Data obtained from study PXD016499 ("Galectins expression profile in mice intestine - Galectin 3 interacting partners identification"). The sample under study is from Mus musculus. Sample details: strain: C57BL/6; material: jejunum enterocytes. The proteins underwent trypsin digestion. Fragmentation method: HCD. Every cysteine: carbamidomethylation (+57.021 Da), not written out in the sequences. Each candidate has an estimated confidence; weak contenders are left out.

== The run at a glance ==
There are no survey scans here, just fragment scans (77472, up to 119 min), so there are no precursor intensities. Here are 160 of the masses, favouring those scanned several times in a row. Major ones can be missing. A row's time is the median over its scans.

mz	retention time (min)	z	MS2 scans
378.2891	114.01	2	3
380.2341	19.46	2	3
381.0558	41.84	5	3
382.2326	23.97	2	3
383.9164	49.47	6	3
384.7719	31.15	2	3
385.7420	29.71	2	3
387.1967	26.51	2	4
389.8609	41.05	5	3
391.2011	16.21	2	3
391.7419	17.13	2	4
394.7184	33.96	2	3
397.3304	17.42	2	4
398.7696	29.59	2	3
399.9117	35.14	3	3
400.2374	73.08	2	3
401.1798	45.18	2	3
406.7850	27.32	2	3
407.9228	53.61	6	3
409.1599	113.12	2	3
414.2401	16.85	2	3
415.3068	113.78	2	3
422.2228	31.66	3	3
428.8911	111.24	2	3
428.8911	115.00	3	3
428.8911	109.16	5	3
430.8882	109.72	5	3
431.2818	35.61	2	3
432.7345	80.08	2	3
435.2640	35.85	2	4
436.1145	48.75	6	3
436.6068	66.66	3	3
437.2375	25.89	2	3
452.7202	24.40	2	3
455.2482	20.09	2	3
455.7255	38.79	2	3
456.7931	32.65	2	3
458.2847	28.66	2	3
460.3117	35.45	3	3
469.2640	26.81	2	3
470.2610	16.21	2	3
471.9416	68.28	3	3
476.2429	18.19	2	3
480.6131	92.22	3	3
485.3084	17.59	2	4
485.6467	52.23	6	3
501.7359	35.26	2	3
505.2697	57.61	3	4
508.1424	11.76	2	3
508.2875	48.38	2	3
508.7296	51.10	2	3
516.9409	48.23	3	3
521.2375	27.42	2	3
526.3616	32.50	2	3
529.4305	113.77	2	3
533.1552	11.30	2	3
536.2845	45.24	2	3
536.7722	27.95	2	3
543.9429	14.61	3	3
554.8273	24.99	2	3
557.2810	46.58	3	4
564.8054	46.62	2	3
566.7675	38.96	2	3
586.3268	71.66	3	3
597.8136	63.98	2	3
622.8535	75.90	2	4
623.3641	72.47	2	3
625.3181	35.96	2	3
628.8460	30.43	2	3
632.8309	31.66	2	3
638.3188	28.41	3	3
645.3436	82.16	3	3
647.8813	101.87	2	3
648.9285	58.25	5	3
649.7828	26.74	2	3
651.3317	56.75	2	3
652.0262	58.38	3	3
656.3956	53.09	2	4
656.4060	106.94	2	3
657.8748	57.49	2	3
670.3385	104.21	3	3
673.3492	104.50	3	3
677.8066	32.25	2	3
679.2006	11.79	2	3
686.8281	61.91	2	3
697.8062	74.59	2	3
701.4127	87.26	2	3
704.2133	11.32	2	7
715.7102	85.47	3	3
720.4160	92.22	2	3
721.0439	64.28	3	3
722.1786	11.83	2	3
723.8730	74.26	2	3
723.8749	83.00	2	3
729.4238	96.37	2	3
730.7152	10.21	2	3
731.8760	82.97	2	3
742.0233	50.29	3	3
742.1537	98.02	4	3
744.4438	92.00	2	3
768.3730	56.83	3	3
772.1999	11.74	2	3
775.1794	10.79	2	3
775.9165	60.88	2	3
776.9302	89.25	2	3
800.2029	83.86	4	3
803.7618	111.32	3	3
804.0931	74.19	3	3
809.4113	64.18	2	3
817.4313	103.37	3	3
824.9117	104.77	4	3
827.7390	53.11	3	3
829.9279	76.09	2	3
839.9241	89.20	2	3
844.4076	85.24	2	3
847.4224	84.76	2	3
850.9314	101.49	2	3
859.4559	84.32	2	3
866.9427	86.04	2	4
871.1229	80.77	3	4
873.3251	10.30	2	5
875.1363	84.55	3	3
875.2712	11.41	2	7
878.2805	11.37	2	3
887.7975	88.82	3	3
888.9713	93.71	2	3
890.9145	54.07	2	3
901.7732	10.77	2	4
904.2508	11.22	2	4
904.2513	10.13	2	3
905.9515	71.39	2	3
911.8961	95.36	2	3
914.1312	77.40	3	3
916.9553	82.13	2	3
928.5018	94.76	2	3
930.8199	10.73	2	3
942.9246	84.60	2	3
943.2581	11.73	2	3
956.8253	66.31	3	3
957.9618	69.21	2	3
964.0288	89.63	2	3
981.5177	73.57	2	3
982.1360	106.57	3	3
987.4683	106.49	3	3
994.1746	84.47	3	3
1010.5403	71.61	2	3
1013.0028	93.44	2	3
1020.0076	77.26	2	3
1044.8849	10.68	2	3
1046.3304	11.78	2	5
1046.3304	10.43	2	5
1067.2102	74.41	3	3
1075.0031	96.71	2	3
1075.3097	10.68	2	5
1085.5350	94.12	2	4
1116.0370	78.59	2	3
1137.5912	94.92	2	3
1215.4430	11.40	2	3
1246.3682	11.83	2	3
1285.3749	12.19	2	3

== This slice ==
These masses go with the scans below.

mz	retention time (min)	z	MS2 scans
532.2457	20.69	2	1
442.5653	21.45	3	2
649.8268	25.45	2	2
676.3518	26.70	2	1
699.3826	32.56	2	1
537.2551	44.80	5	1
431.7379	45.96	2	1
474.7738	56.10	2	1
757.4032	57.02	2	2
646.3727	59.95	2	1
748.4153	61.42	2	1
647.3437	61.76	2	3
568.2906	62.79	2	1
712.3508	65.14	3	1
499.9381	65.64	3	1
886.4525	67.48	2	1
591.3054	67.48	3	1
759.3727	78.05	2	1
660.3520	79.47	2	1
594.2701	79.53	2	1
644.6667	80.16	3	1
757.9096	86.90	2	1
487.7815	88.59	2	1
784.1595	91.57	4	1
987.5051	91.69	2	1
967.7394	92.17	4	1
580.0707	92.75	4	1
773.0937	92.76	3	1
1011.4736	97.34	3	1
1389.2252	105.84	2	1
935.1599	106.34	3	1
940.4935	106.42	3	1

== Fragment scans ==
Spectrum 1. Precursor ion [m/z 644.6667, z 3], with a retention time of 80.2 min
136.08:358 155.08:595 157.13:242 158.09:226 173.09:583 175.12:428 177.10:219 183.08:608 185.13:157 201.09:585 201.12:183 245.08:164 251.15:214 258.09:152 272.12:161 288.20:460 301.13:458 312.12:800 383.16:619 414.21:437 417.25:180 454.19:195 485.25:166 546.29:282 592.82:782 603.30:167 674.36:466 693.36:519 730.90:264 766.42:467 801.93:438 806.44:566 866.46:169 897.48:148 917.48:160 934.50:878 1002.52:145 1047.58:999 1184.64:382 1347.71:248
Fragment matches:
175.12	y1
288.20	y2
417.25	y3
546.29	y4
693.36	y5
806.44	y6
934.50	y7
1047.58	y8
1184.64	y9
592.82	y9²⁺
1347.71	y10
674.36	y10²⁺
730.90	y11²⁺
766.42	y12²⁺
801.93	y13²⁺
866.46	y14²⁺
201.09	b2
158.09	y1-NH3
917.48	y7-NH3
183.08	b2-H2O
312.12	b3-H2O
383.16	b4-H2O
454.19	b5-H2O
173.09	a2
157.13	int AI-CO
185.13	int AI
251.15	int HL
272.12	int AEA
301.13	int YH
414.21	int IYH
485.25	int AIYH
136.08	Y immonium
Plausible peptides:
- EAEAAIYHLQLFEELR (prob. 0.99)

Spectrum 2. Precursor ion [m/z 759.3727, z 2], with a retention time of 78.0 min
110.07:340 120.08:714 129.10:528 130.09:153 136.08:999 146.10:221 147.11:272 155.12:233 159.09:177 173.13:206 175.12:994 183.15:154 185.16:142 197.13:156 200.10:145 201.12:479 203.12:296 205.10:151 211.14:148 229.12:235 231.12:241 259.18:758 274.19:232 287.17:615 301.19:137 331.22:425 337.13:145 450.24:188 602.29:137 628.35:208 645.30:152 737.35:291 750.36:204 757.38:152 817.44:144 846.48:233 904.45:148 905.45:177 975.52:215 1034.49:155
Fragment matches:
175.12	y1
331.22	y2
287.17	b2
450.24	b3
645.30	y5-NH3
259.18	a2
750.36	precursor-H2O²⁺
120.08	F immonium
136.08	Y immonium
Plausible peptides:
- (+26)-LFYSTFATDDRR (prob. 0.35)

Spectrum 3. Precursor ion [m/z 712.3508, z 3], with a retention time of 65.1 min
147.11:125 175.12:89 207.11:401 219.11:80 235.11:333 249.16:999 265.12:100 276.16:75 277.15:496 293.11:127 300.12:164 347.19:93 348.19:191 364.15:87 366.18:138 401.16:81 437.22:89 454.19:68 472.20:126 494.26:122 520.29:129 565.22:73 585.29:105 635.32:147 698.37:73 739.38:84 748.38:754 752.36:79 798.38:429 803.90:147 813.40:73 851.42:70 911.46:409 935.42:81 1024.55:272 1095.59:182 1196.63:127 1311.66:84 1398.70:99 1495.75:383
Fragment matches:
147.11	y1
520.29	y4
635.32	y5
798.38	y6
911.46	y7
1024.55	y8
1095.59	y9
1196.63	y10
1311.66	y11
1398.70	y12
1495.75	y13
748.38	y13²⁺
277.15	b2
348.19	b3
739.38	y13-H2O²⁺
803.90	y14-H2O²⁺
249.16	a2
207.11	int YA-CO
235.11	int YA
265.12	int YE-CO
293.11	int YE
300.12	int PSD
364.15	int AYE
401.16	int PSDT
472.20	int PSDTA
585.29	int PSDTAL
Plausible peptides:
- LYAYEPSDTALLYDNMKK (prob. 0.99)

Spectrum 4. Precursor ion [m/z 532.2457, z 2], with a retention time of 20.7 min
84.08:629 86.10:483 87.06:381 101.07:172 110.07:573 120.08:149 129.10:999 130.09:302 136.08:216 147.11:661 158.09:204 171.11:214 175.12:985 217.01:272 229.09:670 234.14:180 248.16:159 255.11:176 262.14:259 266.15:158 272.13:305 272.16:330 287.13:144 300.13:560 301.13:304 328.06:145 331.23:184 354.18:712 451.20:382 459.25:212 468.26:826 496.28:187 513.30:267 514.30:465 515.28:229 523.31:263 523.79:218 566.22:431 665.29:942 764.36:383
Fragment matches:
147.11	y1
234.14	y2
451.20	y4
566.22	y5
665.29	y6
764.36	y7
229.09	b3
300.13	b4
129.10	y1-H2O
130.09	y1-NH3
87.06	a2
272.13	a4
84.08	K-NH3 immonium
Plausible peptides:
- GGNAVVDGCSK (prob. 0.99)

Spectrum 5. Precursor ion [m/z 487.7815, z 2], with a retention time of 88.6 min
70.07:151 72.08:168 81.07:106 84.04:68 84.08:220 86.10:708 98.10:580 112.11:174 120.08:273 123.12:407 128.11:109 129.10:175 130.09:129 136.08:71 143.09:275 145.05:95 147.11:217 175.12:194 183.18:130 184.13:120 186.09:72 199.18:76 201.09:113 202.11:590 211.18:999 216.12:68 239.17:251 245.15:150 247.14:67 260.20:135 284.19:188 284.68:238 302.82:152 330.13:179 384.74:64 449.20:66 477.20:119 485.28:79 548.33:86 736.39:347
Fragment matches:
147.11	y1
260.20	y2
736.39	y6
239.17	b2
129.10	y1-H2O
130.09	y1-NH3
112.11	a1
211.18	a2
201.09	int AE
330.13	int AEE
477.20	int AEEF
72.08	V immonium
84.04	E-H2O immonium
84.08	K-NH3 immonium
86.10	L/I immonium
120.08	F immonium
Plausible peptides:
- (+26)-IVAEEFLK (prob. 0.35)

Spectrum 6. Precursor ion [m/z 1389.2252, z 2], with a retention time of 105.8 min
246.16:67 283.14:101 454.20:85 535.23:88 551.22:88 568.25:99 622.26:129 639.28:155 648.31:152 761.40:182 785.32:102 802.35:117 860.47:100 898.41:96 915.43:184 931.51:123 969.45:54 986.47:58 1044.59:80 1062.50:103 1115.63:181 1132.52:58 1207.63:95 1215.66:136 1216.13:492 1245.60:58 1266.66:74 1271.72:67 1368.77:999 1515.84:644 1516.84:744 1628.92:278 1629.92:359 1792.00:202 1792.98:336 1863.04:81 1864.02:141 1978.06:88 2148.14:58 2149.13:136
Fragment matches:
246.16	y2
535.23	y4
648.31	y5
761.40	y6
860.47	y7
931.51	y8
1044.59	y9
1115.63	y10
1271.72	y12
1368.77	y13
1515.84	y14
1628.92	y15
1792.00	y16
1863.04	y17
2148.14	y20
1215.66	y23²⁺
915.43	b9
986.47	b10
898.41	b9-NH3
969.45	b10-NH3
1132.52	b11-NH3
1245.60	b12-NH3
283.14	int PGQ
454.20	int PGQGN
568.25	int PGQGNN
1516.84	y14 isotope
1629.92	y15 isotope
2149.13	y20 isotope
Plausible peptides:
- VFTPGQGNNAYIFPGVALAVILCEAR (prob. 0.99)

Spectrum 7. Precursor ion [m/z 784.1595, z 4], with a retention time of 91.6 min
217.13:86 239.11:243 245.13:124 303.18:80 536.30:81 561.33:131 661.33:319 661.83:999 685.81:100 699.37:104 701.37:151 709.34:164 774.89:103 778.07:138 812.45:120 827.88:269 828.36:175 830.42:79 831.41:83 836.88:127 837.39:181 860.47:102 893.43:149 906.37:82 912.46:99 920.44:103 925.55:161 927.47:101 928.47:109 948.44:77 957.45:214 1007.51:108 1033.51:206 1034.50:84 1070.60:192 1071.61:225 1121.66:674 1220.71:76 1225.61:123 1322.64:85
Fragment matches:
699.37	y5
812.45	y6
925.55	y7
1121.66	y9
561.33	y9²⁺
1220.71	y10
239.11	b2
685.81	b12²⁺
836.88	b15²⁺
893.43	b16²⁺
957.45	b17²⁺
827.88	b15-H2O²⁺
828.36	b15-NH3²⁺
948.44	b17-H2O²⁺
Plausible peptides:
- HTPPDVEREPPDQSSIQVPVLLLEYFK (prob. 0.90)

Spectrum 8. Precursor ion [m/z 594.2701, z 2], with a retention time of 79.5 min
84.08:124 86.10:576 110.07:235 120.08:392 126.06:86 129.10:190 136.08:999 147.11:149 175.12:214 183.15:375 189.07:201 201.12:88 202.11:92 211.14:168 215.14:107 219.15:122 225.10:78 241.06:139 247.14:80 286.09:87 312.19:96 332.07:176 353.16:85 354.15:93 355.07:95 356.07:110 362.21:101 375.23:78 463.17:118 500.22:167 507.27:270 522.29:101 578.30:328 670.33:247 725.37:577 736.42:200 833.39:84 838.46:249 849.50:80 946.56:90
Fragment matches:
175.12	y1
507.27	y4
578.30	y5
725.37	y6
838.46	y7
463.17	b3
286.09	b2-CH4SO
332.07	b2-H2O
86.10	L/I immonium
120.08	F immonium
Plausible peptides:
- (ac)-M(ox)CLFAGFQR (prob. 0.90)

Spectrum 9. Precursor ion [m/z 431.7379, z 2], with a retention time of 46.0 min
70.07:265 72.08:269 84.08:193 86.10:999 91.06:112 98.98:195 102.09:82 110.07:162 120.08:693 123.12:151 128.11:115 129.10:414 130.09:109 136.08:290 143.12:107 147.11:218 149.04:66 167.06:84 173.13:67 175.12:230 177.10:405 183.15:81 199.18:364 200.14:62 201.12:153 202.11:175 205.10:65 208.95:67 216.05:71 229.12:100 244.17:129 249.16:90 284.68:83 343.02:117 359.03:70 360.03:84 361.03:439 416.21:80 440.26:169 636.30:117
Fragment matches:
147.11	y1
636.30	y5
129.10	y1-H2O
130.09	y1-NH3
199.18	a2
84.08	K-NH3 immonium
86.10	L/I immonium
Plausible peptides:
- LLTDCLK (prob. 0.65)

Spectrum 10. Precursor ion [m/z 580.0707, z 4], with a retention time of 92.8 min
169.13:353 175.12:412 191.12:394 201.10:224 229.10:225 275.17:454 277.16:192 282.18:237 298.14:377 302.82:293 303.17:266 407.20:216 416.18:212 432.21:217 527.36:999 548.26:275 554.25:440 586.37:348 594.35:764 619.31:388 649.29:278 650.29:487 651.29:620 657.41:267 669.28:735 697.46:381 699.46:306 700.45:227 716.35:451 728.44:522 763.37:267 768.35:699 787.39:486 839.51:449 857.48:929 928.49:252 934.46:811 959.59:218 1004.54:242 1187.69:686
Fragment matches:
1187.69	y10
594.35	y10²⁺
934.46	b8
201.10	b2-H2O
191.12	a2
Plausible peptides:
- FAGLHFFNPVPMMKLVEVIK (prob. 0.60)

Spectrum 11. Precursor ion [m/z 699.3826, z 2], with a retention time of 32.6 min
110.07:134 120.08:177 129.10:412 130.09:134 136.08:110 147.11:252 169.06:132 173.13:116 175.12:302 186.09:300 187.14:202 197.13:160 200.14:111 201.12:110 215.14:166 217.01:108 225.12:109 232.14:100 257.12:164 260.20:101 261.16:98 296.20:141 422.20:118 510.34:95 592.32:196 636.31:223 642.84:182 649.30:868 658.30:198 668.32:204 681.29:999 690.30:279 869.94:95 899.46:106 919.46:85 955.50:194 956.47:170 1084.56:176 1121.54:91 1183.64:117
Fragment matches:
147.11	y1
260.20	y2
510.34	y4
1084.56	y9
1183.64	y10
592.32	y10²⁺
642.84	y11²⁺
215.14	b2
129.10	y1-H2O
130.09	y1-NH3
197.13	b2-H2O
296.20	b3-H2O
1121.54	b10-NH3
187.14	a2
110.07	H immonium
Plausible peptides:
- ITVEDSDKHLLK (prob. 0.99)

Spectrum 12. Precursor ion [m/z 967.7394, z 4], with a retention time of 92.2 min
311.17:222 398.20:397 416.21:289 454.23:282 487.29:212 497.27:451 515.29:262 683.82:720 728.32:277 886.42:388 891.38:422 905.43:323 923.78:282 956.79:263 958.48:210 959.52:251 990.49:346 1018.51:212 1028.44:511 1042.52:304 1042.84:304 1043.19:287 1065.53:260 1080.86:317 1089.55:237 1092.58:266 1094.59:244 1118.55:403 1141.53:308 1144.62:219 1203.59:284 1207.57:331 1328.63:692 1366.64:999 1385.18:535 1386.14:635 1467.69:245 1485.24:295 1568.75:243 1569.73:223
Fragment matches:
728.32	y5
891.38	y6
1028.44	y7
1141.53	y8
1366.64	y10
683.82	y10²⁺
1467.69	y11
1568.75	y12
1065.53	y17²⁺
1207.57	y19²⁺
1328.63	y22²⁺
1385.18	y23²⁺
923.78	y23³⁺
956.79	y24³⁺
1485.24	y25²⁺
990.49	y25³⁺
1042.52	y27³⁺
1080.86	y28³⁺
1118.55	y29³⁺
416.21	b4
515.29	b5
311.17	b3-H2O
398.20	b4-H2O
497.27	b5-H2O
487.29	a5
Plausible peptides:
- LSQSVIDGVTVLGGQFHDYGLLTTPQLHYMVYCR (prob. 0.99)

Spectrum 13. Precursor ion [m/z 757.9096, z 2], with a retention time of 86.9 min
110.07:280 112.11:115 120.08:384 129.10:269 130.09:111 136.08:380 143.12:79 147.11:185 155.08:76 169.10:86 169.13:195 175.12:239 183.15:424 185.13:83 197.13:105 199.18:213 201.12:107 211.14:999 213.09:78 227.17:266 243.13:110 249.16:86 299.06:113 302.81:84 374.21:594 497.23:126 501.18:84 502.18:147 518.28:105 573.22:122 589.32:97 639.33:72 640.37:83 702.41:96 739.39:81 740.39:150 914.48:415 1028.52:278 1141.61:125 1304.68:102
Fragment matches:
147.11	y1
518.28	y4
589.32	y5
702.41	y6
914.48	y8
1028.52	y9
1141.61	y10
1304.68	y11
211.14	b2
374.21	b3
129.10	y1-H2O
130.09	y1-NH3
112.11	a1
183.15	a2
185.13	int LA
213.09	int PD
243.13	int LE
136.08	Y immonium
Plausible peptides:
- (+26)-LAYINPDLALEEK (prob. 0.85)

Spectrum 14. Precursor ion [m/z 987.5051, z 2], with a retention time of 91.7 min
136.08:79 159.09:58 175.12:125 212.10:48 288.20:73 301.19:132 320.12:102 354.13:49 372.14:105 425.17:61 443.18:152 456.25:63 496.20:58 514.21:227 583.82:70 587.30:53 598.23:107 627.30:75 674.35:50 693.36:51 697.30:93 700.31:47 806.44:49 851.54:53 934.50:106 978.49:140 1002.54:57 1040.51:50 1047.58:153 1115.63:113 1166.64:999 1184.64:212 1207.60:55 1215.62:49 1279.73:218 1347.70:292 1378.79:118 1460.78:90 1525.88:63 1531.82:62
Compared with scan 1, this peptide measures about 42.02 Da heavier. Recurring here: scan 1's y2, y5, y6, y7, y8, y9, y10 and y10²⁺.
Fragment matches:
175.12	y1
288.20	y2
693.36	y5
806.44	y6
934.50	y7
1047.58	y8
1184.64	y9
1347.70	y10
674.35	y10²⁺
1460.78	y11
1531.82	y12
372.14	b3
443.18	b4
514.21	b5
627.30	b6
1040.51	b9
1166.64	y9-H2O
583.82	y9-H2O²⁺
354.13	b3-H2O
425.17	b4-H2O
496.20	b5-H2O
978.49	precursor-H2O²⁺
136.08	Y immonium
Plausible peptides:
- (ac)-EAEAAIYHLQLFEELR (prob. 0.80)

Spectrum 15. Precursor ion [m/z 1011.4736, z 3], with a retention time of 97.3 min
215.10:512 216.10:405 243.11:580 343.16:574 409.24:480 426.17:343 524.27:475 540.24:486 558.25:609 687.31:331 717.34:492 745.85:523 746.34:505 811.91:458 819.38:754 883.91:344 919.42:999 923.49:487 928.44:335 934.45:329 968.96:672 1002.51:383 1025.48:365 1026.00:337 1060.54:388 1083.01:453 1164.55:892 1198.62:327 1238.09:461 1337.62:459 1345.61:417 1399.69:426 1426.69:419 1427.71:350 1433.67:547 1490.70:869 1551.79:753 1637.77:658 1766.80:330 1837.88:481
Fragment matches:
409.24	y3
524.27	y4
923.49	y8
1060.54	y9
1433.67	y12
717.34	y12²⁺
1490.70	y13
745.85	y13²⁺
1637.77	y14
819.38	y14²⁺
1766.80	y15
883.91	y15²⁺
1837.88	y16
919.42	y16²⁺
968.96	y17²⁺
1025.48	y18²⁺
1083.01	y19²⁺
1164.55	y20²⁺
1238.09	y21²⁺
1345.61	y23²⁺
215.10	b2
343.16	b3
558.25	b5
1426.69	y13-CH4SO
540.24	b5-H2O
687.31	b6-H2O
216.10	int NT
243.11	int QN
426.17	int FYD
Plausible peptides:
- DVQNTFYDIVAEFGPM(ox)EHTQAVDYVK (prob. 0.99)

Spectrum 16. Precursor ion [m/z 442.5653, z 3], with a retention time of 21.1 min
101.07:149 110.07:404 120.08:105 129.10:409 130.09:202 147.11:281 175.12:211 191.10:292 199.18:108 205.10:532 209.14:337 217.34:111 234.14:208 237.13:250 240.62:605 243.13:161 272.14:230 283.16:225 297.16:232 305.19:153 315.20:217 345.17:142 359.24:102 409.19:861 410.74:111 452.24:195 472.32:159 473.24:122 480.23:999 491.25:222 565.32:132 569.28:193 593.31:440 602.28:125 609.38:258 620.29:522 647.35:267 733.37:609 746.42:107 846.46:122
Fragment matches:
147.11	y1
234.14	y2
491.25	y4
620.29	y5
733.37	y6
846.46	y7
272.14	b2
409.19	b3
205.10	b3²⁺
480.23	b4
240.62	b4²⁺
593.31	b5
297.16	b5²⁺
129.10	y1-H2O
130.09	y1-NH3
345.17	y3-NH3
473.24	y4-H2O
602.28	y5-H2O
452.24	a4
565.32	a5
243.13	int LE
101.07	Q immonium
110.07	H immonium
Plausible peptides:
- RDHALLEEQSK (prob. 0.99)

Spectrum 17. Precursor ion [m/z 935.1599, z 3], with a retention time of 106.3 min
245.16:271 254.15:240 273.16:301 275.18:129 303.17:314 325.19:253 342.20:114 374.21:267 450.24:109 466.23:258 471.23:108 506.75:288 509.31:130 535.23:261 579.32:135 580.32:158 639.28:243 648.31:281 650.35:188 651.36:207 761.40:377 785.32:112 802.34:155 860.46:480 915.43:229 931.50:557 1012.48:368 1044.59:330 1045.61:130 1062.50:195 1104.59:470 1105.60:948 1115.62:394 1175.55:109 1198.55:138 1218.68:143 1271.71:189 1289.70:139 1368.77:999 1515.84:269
Relative to scan 6, this peptide measures about 26.02 Da heavier. The peaks in common include that scan's y6, y7, y8, y9, y10, y12, y13 and y14. Shifted by that mass: scan 6's b10 to 1012.48.
Fragment matches:
535.23	y4
648.31	y5
761.40	y6
860.46	y7
931.50	y8
1044.59	y9
1115.62	y10
1271.71	y12
1368.77	y13
1515.84	y14
273.16	b2
374.21	b3
1012.48	b10
1175.55	b11
245.16	a2
254.15	int PGV
325.19	int PGVA
509.31	int PGVALA
Plausible peptides:
- (+26)-VFTPGQGNNAYIFPGVALAVILCEAR (prob. 0.80)

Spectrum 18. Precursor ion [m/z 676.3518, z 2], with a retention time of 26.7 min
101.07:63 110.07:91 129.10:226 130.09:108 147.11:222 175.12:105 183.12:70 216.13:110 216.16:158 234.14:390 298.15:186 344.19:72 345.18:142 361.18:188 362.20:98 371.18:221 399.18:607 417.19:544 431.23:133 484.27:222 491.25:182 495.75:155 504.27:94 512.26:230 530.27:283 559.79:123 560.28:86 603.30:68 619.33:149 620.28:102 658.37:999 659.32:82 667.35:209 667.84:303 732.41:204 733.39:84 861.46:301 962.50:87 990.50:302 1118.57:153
Relative to scan 16, this peptide measures about 26.01 Da heavier. Shared peaks include scan 16's y1, y2, y4 and y5. Shifted by that mass: that scan's b2 to 298.15, b5 to 619.33.
Fragment matches:
147.11	y1
234.14	y2
362.20	y3
491.25	y4
620.28	y5
183.12	b1
298.15	b2
619.33	b5
732.41	b6
861.46	b7
431.23	b7²⁺
990.50	b8
495.75	b8²⁺
1118.57	b9
559.79	b9²⁺
603.30	b10²⁺
129.10	y1-H2O
130.09	y1-NH3
216.13	y2-H2O
344.19	y3-H2O
345.18	y3-NH3
962.50	a8
667.35	precursor-H2O²⁺
667.84	precursor-NH3²⁺
101.07	Q immonium
110.07	H immonium
Plausible peptides:
- (+26)-RDHALLEEQSK (prob. 0.80)

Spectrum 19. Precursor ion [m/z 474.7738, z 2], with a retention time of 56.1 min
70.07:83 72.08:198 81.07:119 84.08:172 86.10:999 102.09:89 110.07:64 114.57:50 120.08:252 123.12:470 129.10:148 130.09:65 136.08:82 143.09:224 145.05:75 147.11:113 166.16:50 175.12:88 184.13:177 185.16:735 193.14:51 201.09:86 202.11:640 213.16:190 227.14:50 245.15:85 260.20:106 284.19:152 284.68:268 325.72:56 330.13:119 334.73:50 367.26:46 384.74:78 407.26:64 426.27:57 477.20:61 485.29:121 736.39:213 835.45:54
Fragment matches:
147.11	y1
260.20	y2
407.26	y3
736.39	y6
835.45	y7
213.16	b2
129.10	y1-H2O
130.09	y1-NH3
185.16	a2
201.09	int AE
330.13	int AEE
477.20	int AEEF
72.08	V immonium
84.08	K-NH3 immonium
86.10	L/I immonium
120.08	F immonium
Plausible peptides:
- IVAEEFLK (prob. 0.99)

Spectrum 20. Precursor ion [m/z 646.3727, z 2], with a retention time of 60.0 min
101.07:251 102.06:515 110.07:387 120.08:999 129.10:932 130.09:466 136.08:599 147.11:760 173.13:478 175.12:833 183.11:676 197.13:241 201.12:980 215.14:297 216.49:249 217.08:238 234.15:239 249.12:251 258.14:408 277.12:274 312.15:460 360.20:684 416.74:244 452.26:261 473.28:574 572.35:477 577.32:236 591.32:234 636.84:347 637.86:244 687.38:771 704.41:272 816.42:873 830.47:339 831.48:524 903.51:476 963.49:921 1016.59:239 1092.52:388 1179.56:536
Fragment matches:
147.11	y1
591.32	b5
704.41	b6
416.74	b7²⁺
903.51	b8
452.26	b8²⁺
1016.59	b9
129.10	y1-H2O
130.09	y1-NH3
258.14	y2-H2O
687.38	b6-NH3
637.86	precursor-NH3²⁺
101.07	Q immonium
102.06	E immonium
120.08	F immonium
Plausible peptides:
- RFSSLLQALEK (prob. 0.99)
Further peaks fit a co-eluting peptide: ISEFEDVIGQR (2+, m/z 646.83): y1 175.12, b2 201.12, y3 360.20, y4 473.28, y5 572.35, y7 816.42, y8 963.49, y10 1179.56

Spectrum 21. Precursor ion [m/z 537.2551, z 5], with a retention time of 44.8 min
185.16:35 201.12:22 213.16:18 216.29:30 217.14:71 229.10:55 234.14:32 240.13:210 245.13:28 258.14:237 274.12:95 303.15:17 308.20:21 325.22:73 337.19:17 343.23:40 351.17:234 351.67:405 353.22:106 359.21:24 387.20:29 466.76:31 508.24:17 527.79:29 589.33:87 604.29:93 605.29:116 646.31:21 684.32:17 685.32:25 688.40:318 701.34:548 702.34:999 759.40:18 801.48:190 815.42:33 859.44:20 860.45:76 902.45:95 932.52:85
Fragment matches: none
Plausible peptides: no confident match
Some peaks fit a peptide that may have been co-isolated: AAMIVNQLSK (2+, m/z 537.80): y2 234.14, b3 274.12, b4 387.20, y5 589.33, y6 688.40, y7 801.48, y8 932.52

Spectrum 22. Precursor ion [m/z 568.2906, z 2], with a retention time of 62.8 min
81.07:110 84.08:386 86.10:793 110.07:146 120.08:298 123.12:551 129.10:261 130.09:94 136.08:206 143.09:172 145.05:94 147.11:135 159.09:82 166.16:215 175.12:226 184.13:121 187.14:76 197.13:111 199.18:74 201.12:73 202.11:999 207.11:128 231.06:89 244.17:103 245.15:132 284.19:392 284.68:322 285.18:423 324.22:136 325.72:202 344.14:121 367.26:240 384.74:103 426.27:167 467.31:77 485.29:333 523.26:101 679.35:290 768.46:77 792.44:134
Fragment matches:
175.12	y1
523.26	y4
679.35	y6
792.44	y7
231.06	b2
344.14	b3
86.10	L/I immonium
136.08	Y immonium
Plausible peptides:
- DDILGVAYNR (prob. 0.99)

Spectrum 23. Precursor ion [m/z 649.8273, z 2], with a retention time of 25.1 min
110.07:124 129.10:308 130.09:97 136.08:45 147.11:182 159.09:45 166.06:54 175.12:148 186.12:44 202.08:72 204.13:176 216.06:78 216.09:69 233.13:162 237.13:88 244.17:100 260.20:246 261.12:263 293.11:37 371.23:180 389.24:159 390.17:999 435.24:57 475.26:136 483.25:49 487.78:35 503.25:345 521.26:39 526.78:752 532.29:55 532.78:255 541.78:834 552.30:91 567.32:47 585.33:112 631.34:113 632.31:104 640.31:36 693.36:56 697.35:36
Fragment matches: none
Plausible peptides: unknown

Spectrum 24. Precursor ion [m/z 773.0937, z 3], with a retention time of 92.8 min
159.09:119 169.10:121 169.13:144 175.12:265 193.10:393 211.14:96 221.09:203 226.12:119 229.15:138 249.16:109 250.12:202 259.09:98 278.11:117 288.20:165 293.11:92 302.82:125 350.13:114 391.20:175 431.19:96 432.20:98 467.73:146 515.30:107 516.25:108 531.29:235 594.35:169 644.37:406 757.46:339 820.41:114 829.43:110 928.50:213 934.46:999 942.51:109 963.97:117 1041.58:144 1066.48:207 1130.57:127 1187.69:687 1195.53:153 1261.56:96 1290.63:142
Fragment matches:
1187.69	y10
594.35	y10²⁺
820.41	b7
934.46	b8
467.73	b8²⁺
516.25	b9²⁺
1130.57	b10
1041.58	y18-NH3²⁺
Plausible peptides:
- FAGLHFFNPVPMMKLVEVIK (prob. 0.60)

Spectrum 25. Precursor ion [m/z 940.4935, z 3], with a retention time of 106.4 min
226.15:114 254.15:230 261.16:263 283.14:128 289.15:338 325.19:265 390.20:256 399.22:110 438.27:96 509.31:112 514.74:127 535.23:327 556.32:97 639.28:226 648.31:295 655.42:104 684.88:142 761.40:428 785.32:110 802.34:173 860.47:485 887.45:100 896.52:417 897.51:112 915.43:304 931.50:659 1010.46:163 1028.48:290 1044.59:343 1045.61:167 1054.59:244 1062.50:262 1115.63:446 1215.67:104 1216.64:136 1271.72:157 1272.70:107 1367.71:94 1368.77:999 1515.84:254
Relative to scan 6, this peptide measures about 42.02 Da heavier. The peaks in common include that scan's y6, y7, y8, y9, y10, y12, y13 and y14. Shifted by that mass: scan 6's b10 to 1028.48.
Fragment matches:
535.23	y4
648.31	y5
761.40	y6
860.47	y7
931.50	y8
1044.59	y9
1115.63	y10
1271.72	y12
1368.77	y13
684.88	y13²⁺
1515.84	y14
289.15	b2
390.20	b3
1028.48	b10
1010.46	b10-H2O
261.16	a2
254.15	int PGV
283.14	int PGQ
325.19	int PGVA
438.27	int PGVAL
509.31	int PGVALA
Plausible peptides:
- (ac)-VFTPGQGNNAYIFPGVALAVILCEAR (prob. 0.80)

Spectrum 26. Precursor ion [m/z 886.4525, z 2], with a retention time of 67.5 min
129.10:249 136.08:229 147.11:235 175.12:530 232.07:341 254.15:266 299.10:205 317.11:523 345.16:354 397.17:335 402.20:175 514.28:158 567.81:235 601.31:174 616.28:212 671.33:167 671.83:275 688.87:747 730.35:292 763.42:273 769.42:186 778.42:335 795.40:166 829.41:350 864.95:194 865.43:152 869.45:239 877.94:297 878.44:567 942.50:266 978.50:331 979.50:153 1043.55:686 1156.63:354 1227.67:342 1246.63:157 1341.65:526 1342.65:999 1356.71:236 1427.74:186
Fragment matches:
175.12	y1
514.28	y4
601.31	y5
730.35	y6
829.41	y7
942.50	y8
1043.55	y9
1156.63	y10
1227.67	y11
1356.71	y12
1427.74	y13
232.07	b2
345.16	b3
616.28	b6
877.94	precursor-NH3²⁺
878.44	precursor-NH3²⁺ isotope
Plausible peptides:
- ACLAEAITLVESTHTR (prob. 0.99)

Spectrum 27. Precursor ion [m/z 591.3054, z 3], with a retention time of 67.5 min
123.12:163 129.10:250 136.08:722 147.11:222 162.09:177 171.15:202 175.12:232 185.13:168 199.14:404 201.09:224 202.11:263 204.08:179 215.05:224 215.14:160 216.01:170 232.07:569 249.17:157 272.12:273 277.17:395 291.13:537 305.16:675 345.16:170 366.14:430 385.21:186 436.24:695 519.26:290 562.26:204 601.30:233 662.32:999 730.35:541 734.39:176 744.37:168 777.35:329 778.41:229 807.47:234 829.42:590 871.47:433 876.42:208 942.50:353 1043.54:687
The same neutral mass as scan 26, in a different charge state and at about the same time. Recurring here: scan 26's b2, b3, y1, y5, y6, y7, y8 and y9.
Fragment matches:
175.12	y1
601.30	y5
730.35	y6
829.42	y7
942.50	y8
1043.54	y9
232.07	b2
345.16	b3
204.08	a2
272.12	int AEA
385.21	int LAEA
Plausible peptides:
- ACLAEAITLVESTHTR (prob. 0.99)

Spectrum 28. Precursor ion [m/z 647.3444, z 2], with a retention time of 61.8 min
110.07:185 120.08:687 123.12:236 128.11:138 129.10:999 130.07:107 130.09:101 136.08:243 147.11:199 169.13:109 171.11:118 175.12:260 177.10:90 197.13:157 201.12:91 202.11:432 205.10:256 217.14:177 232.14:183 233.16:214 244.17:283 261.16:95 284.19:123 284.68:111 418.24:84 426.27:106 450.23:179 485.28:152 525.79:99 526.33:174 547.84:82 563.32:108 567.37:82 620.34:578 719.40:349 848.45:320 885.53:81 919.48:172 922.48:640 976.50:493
Fragment matches:
175.12	y1
450.23	y4
620.34	y6
719.40	y7
848.45	y8
919.48	y9
976.50	y10
205.10	b2
177.10	a2
120.08	F immonium
Plausible peptides:
- FGLGAEVGISTSR (prob. 0.99)

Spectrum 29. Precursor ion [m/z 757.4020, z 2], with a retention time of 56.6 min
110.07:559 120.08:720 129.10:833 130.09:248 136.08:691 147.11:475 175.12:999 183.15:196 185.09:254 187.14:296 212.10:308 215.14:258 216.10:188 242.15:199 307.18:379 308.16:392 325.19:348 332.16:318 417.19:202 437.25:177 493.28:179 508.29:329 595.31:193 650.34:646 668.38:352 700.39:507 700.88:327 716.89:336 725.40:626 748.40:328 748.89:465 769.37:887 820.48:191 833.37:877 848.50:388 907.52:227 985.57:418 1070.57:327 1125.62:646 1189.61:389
Fragment matches:
175.12	y1
437.25	y3
508.29	y4
848.50	y7
985.57	y8
493.28	y8²⁺
1189.61	y10
595.31	y10²⁺
700.39	y12²⁺
212.10	b2
325.19	b3
1125.62	y10-CH4SO
668.38	y12-CH4SO²⁺
307.18	b3-H2O
308.16	b3-NH3
725.40	precursor-CH4SO²⁺
748.40	precursor-H2O²⁺
748.89	precursor-NH3²⁺
110.07	H immonium
136.08	Y immonium
Plausible peptides:
- NPLGM(ox)HNLLAYVR (prob. 0.99)

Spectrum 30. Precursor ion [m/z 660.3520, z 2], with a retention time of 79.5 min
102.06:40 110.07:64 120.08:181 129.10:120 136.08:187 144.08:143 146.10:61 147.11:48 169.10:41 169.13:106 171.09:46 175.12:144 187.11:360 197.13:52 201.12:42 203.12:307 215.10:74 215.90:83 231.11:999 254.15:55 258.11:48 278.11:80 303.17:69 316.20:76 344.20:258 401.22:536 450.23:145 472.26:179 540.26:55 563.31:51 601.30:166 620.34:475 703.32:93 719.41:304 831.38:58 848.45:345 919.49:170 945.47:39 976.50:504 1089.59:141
Compared with scan 28, the neutral mass is about 26.02 Da heavier. Recurring here: scan 28's y1, y4, y6, y7, y8, y9 and y10. Moved by the same mass: scan 28's b2 to 231.11.
Fragment matches:
175.12	y1
450.23	y4
563.31	y5
620.34	y6
719.41	y7
848.45	y8
919.49	y9
976.50	y10
1089.59	y11
231.11	b2
344.20	b3
401.22	b4
472.26	b5
601.30	b6
146.10	a1
203.12	a2
316.20	a3
201.12	int IS
258.11	int GAE
102.06	E immonium
120.08	F immonium
Plausible peptides:
- (+26)-FGLGAEVGISTSR (prob. 0.90)

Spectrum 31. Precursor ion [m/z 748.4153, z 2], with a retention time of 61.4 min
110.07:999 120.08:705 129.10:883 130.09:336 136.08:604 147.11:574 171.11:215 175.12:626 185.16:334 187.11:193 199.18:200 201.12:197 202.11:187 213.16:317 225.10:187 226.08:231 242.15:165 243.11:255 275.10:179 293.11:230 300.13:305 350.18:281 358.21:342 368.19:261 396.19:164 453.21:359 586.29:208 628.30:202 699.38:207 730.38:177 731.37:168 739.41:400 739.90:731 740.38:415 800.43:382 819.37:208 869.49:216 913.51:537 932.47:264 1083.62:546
Fragment matches:
147.11	y1
358.21	y3
586.29	y5
699.38	y6
800.43	y7
913.51	y8
1083.62	y10
243.11	b2
300.13	b3
129.10	y1-H2O
130.09	y1-NH3
225.10	b2-H2O
226.08	b2-NH3
396.19	b4-NH3
453.21	b5-NH3
739.41	precursor-H2O²⁺
739.90	precursor-NH3²⁺
171.11	int GI
Plausible peptides:
- QNGIGILTLNNPNK (prob. 0.99)

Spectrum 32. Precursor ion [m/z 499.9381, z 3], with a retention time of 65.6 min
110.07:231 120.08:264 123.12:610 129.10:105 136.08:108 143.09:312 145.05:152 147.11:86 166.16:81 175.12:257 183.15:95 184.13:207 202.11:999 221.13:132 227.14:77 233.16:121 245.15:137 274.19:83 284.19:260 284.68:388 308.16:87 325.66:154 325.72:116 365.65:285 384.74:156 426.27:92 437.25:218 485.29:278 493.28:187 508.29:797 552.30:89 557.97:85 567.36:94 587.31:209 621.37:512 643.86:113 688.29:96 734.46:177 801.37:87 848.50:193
Compared with scan 29, this peptide measures about 16.00 Da lighter. The peaks in common include that scan's y1, y3, y4, y7 and y8²⁺. Moved by the same mass, divided by the ion's charge: that scan's y10²⁺ to 587.31.
Fragment matches:
175.12	y1
274.19	y2
437.25	y3
508.29	y4
621.37	y5
734.46	y6
848.50	y7
493.28	y8²⁺
587.31	y10²⁺
643.86	y11²⁺
325.66	b6²⁺
308.16	b3-NH3
110.07	H immonium
136.08	Y immonium
Plausible peptides:
- NPLGMHNLLAYVR (prob. 0.99)

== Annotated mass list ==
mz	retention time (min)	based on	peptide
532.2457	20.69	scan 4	GGNAVVDGCSK
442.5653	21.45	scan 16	RDHALLEEQSK
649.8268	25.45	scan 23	not assigned
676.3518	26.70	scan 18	(+26)-RDHALLEEQSK (uncertain)
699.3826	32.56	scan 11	ITVEDSDKHLLK
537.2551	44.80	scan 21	not assigned
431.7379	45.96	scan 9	LLTDCLK (uncertain)
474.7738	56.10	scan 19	IVAEEFLK
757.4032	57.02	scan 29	NPLGM(ox)HNLLAYVR
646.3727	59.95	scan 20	RFSSLLQALEK
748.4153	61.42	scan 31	QNGIGILTLNNPNK
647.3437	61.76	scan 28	FGLGAEVGISTSR
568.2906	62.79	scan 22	DDILGVAYNR
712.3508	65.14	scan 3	LYAYEPSDTALLYDNMKK
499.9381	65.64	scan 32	NPLGMHNLLAYVR
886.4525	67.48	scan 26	ACLAEAITLVESTHTR
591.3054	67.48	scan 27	ACLAEAITLVESTHTR
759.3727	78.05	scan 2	(+26)-LFYSTFATDDRR (only a guess)
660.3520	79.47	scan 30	(+26)-FGLGAEVGISTSR
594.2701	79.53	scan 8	(ac)-M(ox)CLFAGFQR
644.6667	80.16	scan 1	EAEAAIYHLQLFEELR
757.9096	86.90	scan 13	(+26)-LAYINPDLALEEK
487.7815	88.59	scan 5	(+26)-IVAEEFLK (only a guess)
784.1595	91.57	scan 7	HTPPDVEREPPDQSSIQVPVLLLEYFK
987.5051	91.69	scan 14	(ac)-EAEAAIYHLQLFEELR (uncertain)
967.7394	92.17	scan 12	LSQSVIDGVTVLGGQFHDYGLLTTPQLHYMVYCR
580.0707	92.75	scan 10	FAGLHFFNPVPMMKLVEVIK (uncertain)
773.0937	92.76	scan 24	FAGLHFFNPVPMMKLVEVIK (uncertain)
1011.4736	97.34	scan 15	DVQNTFYDIVAEFGPM(ox)EHTQAVDYVK
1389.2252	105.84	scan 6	VFTPGQGNNAYIFPGVALAVILCEAR
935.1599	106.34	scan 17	(+26)-VFTPGQGNNAYIFPGVALAVILCEAR (uncertain)
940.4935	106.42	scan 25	(ac)-VFTPGQGNNAYIFPGVALAVILCEAR (uncertain)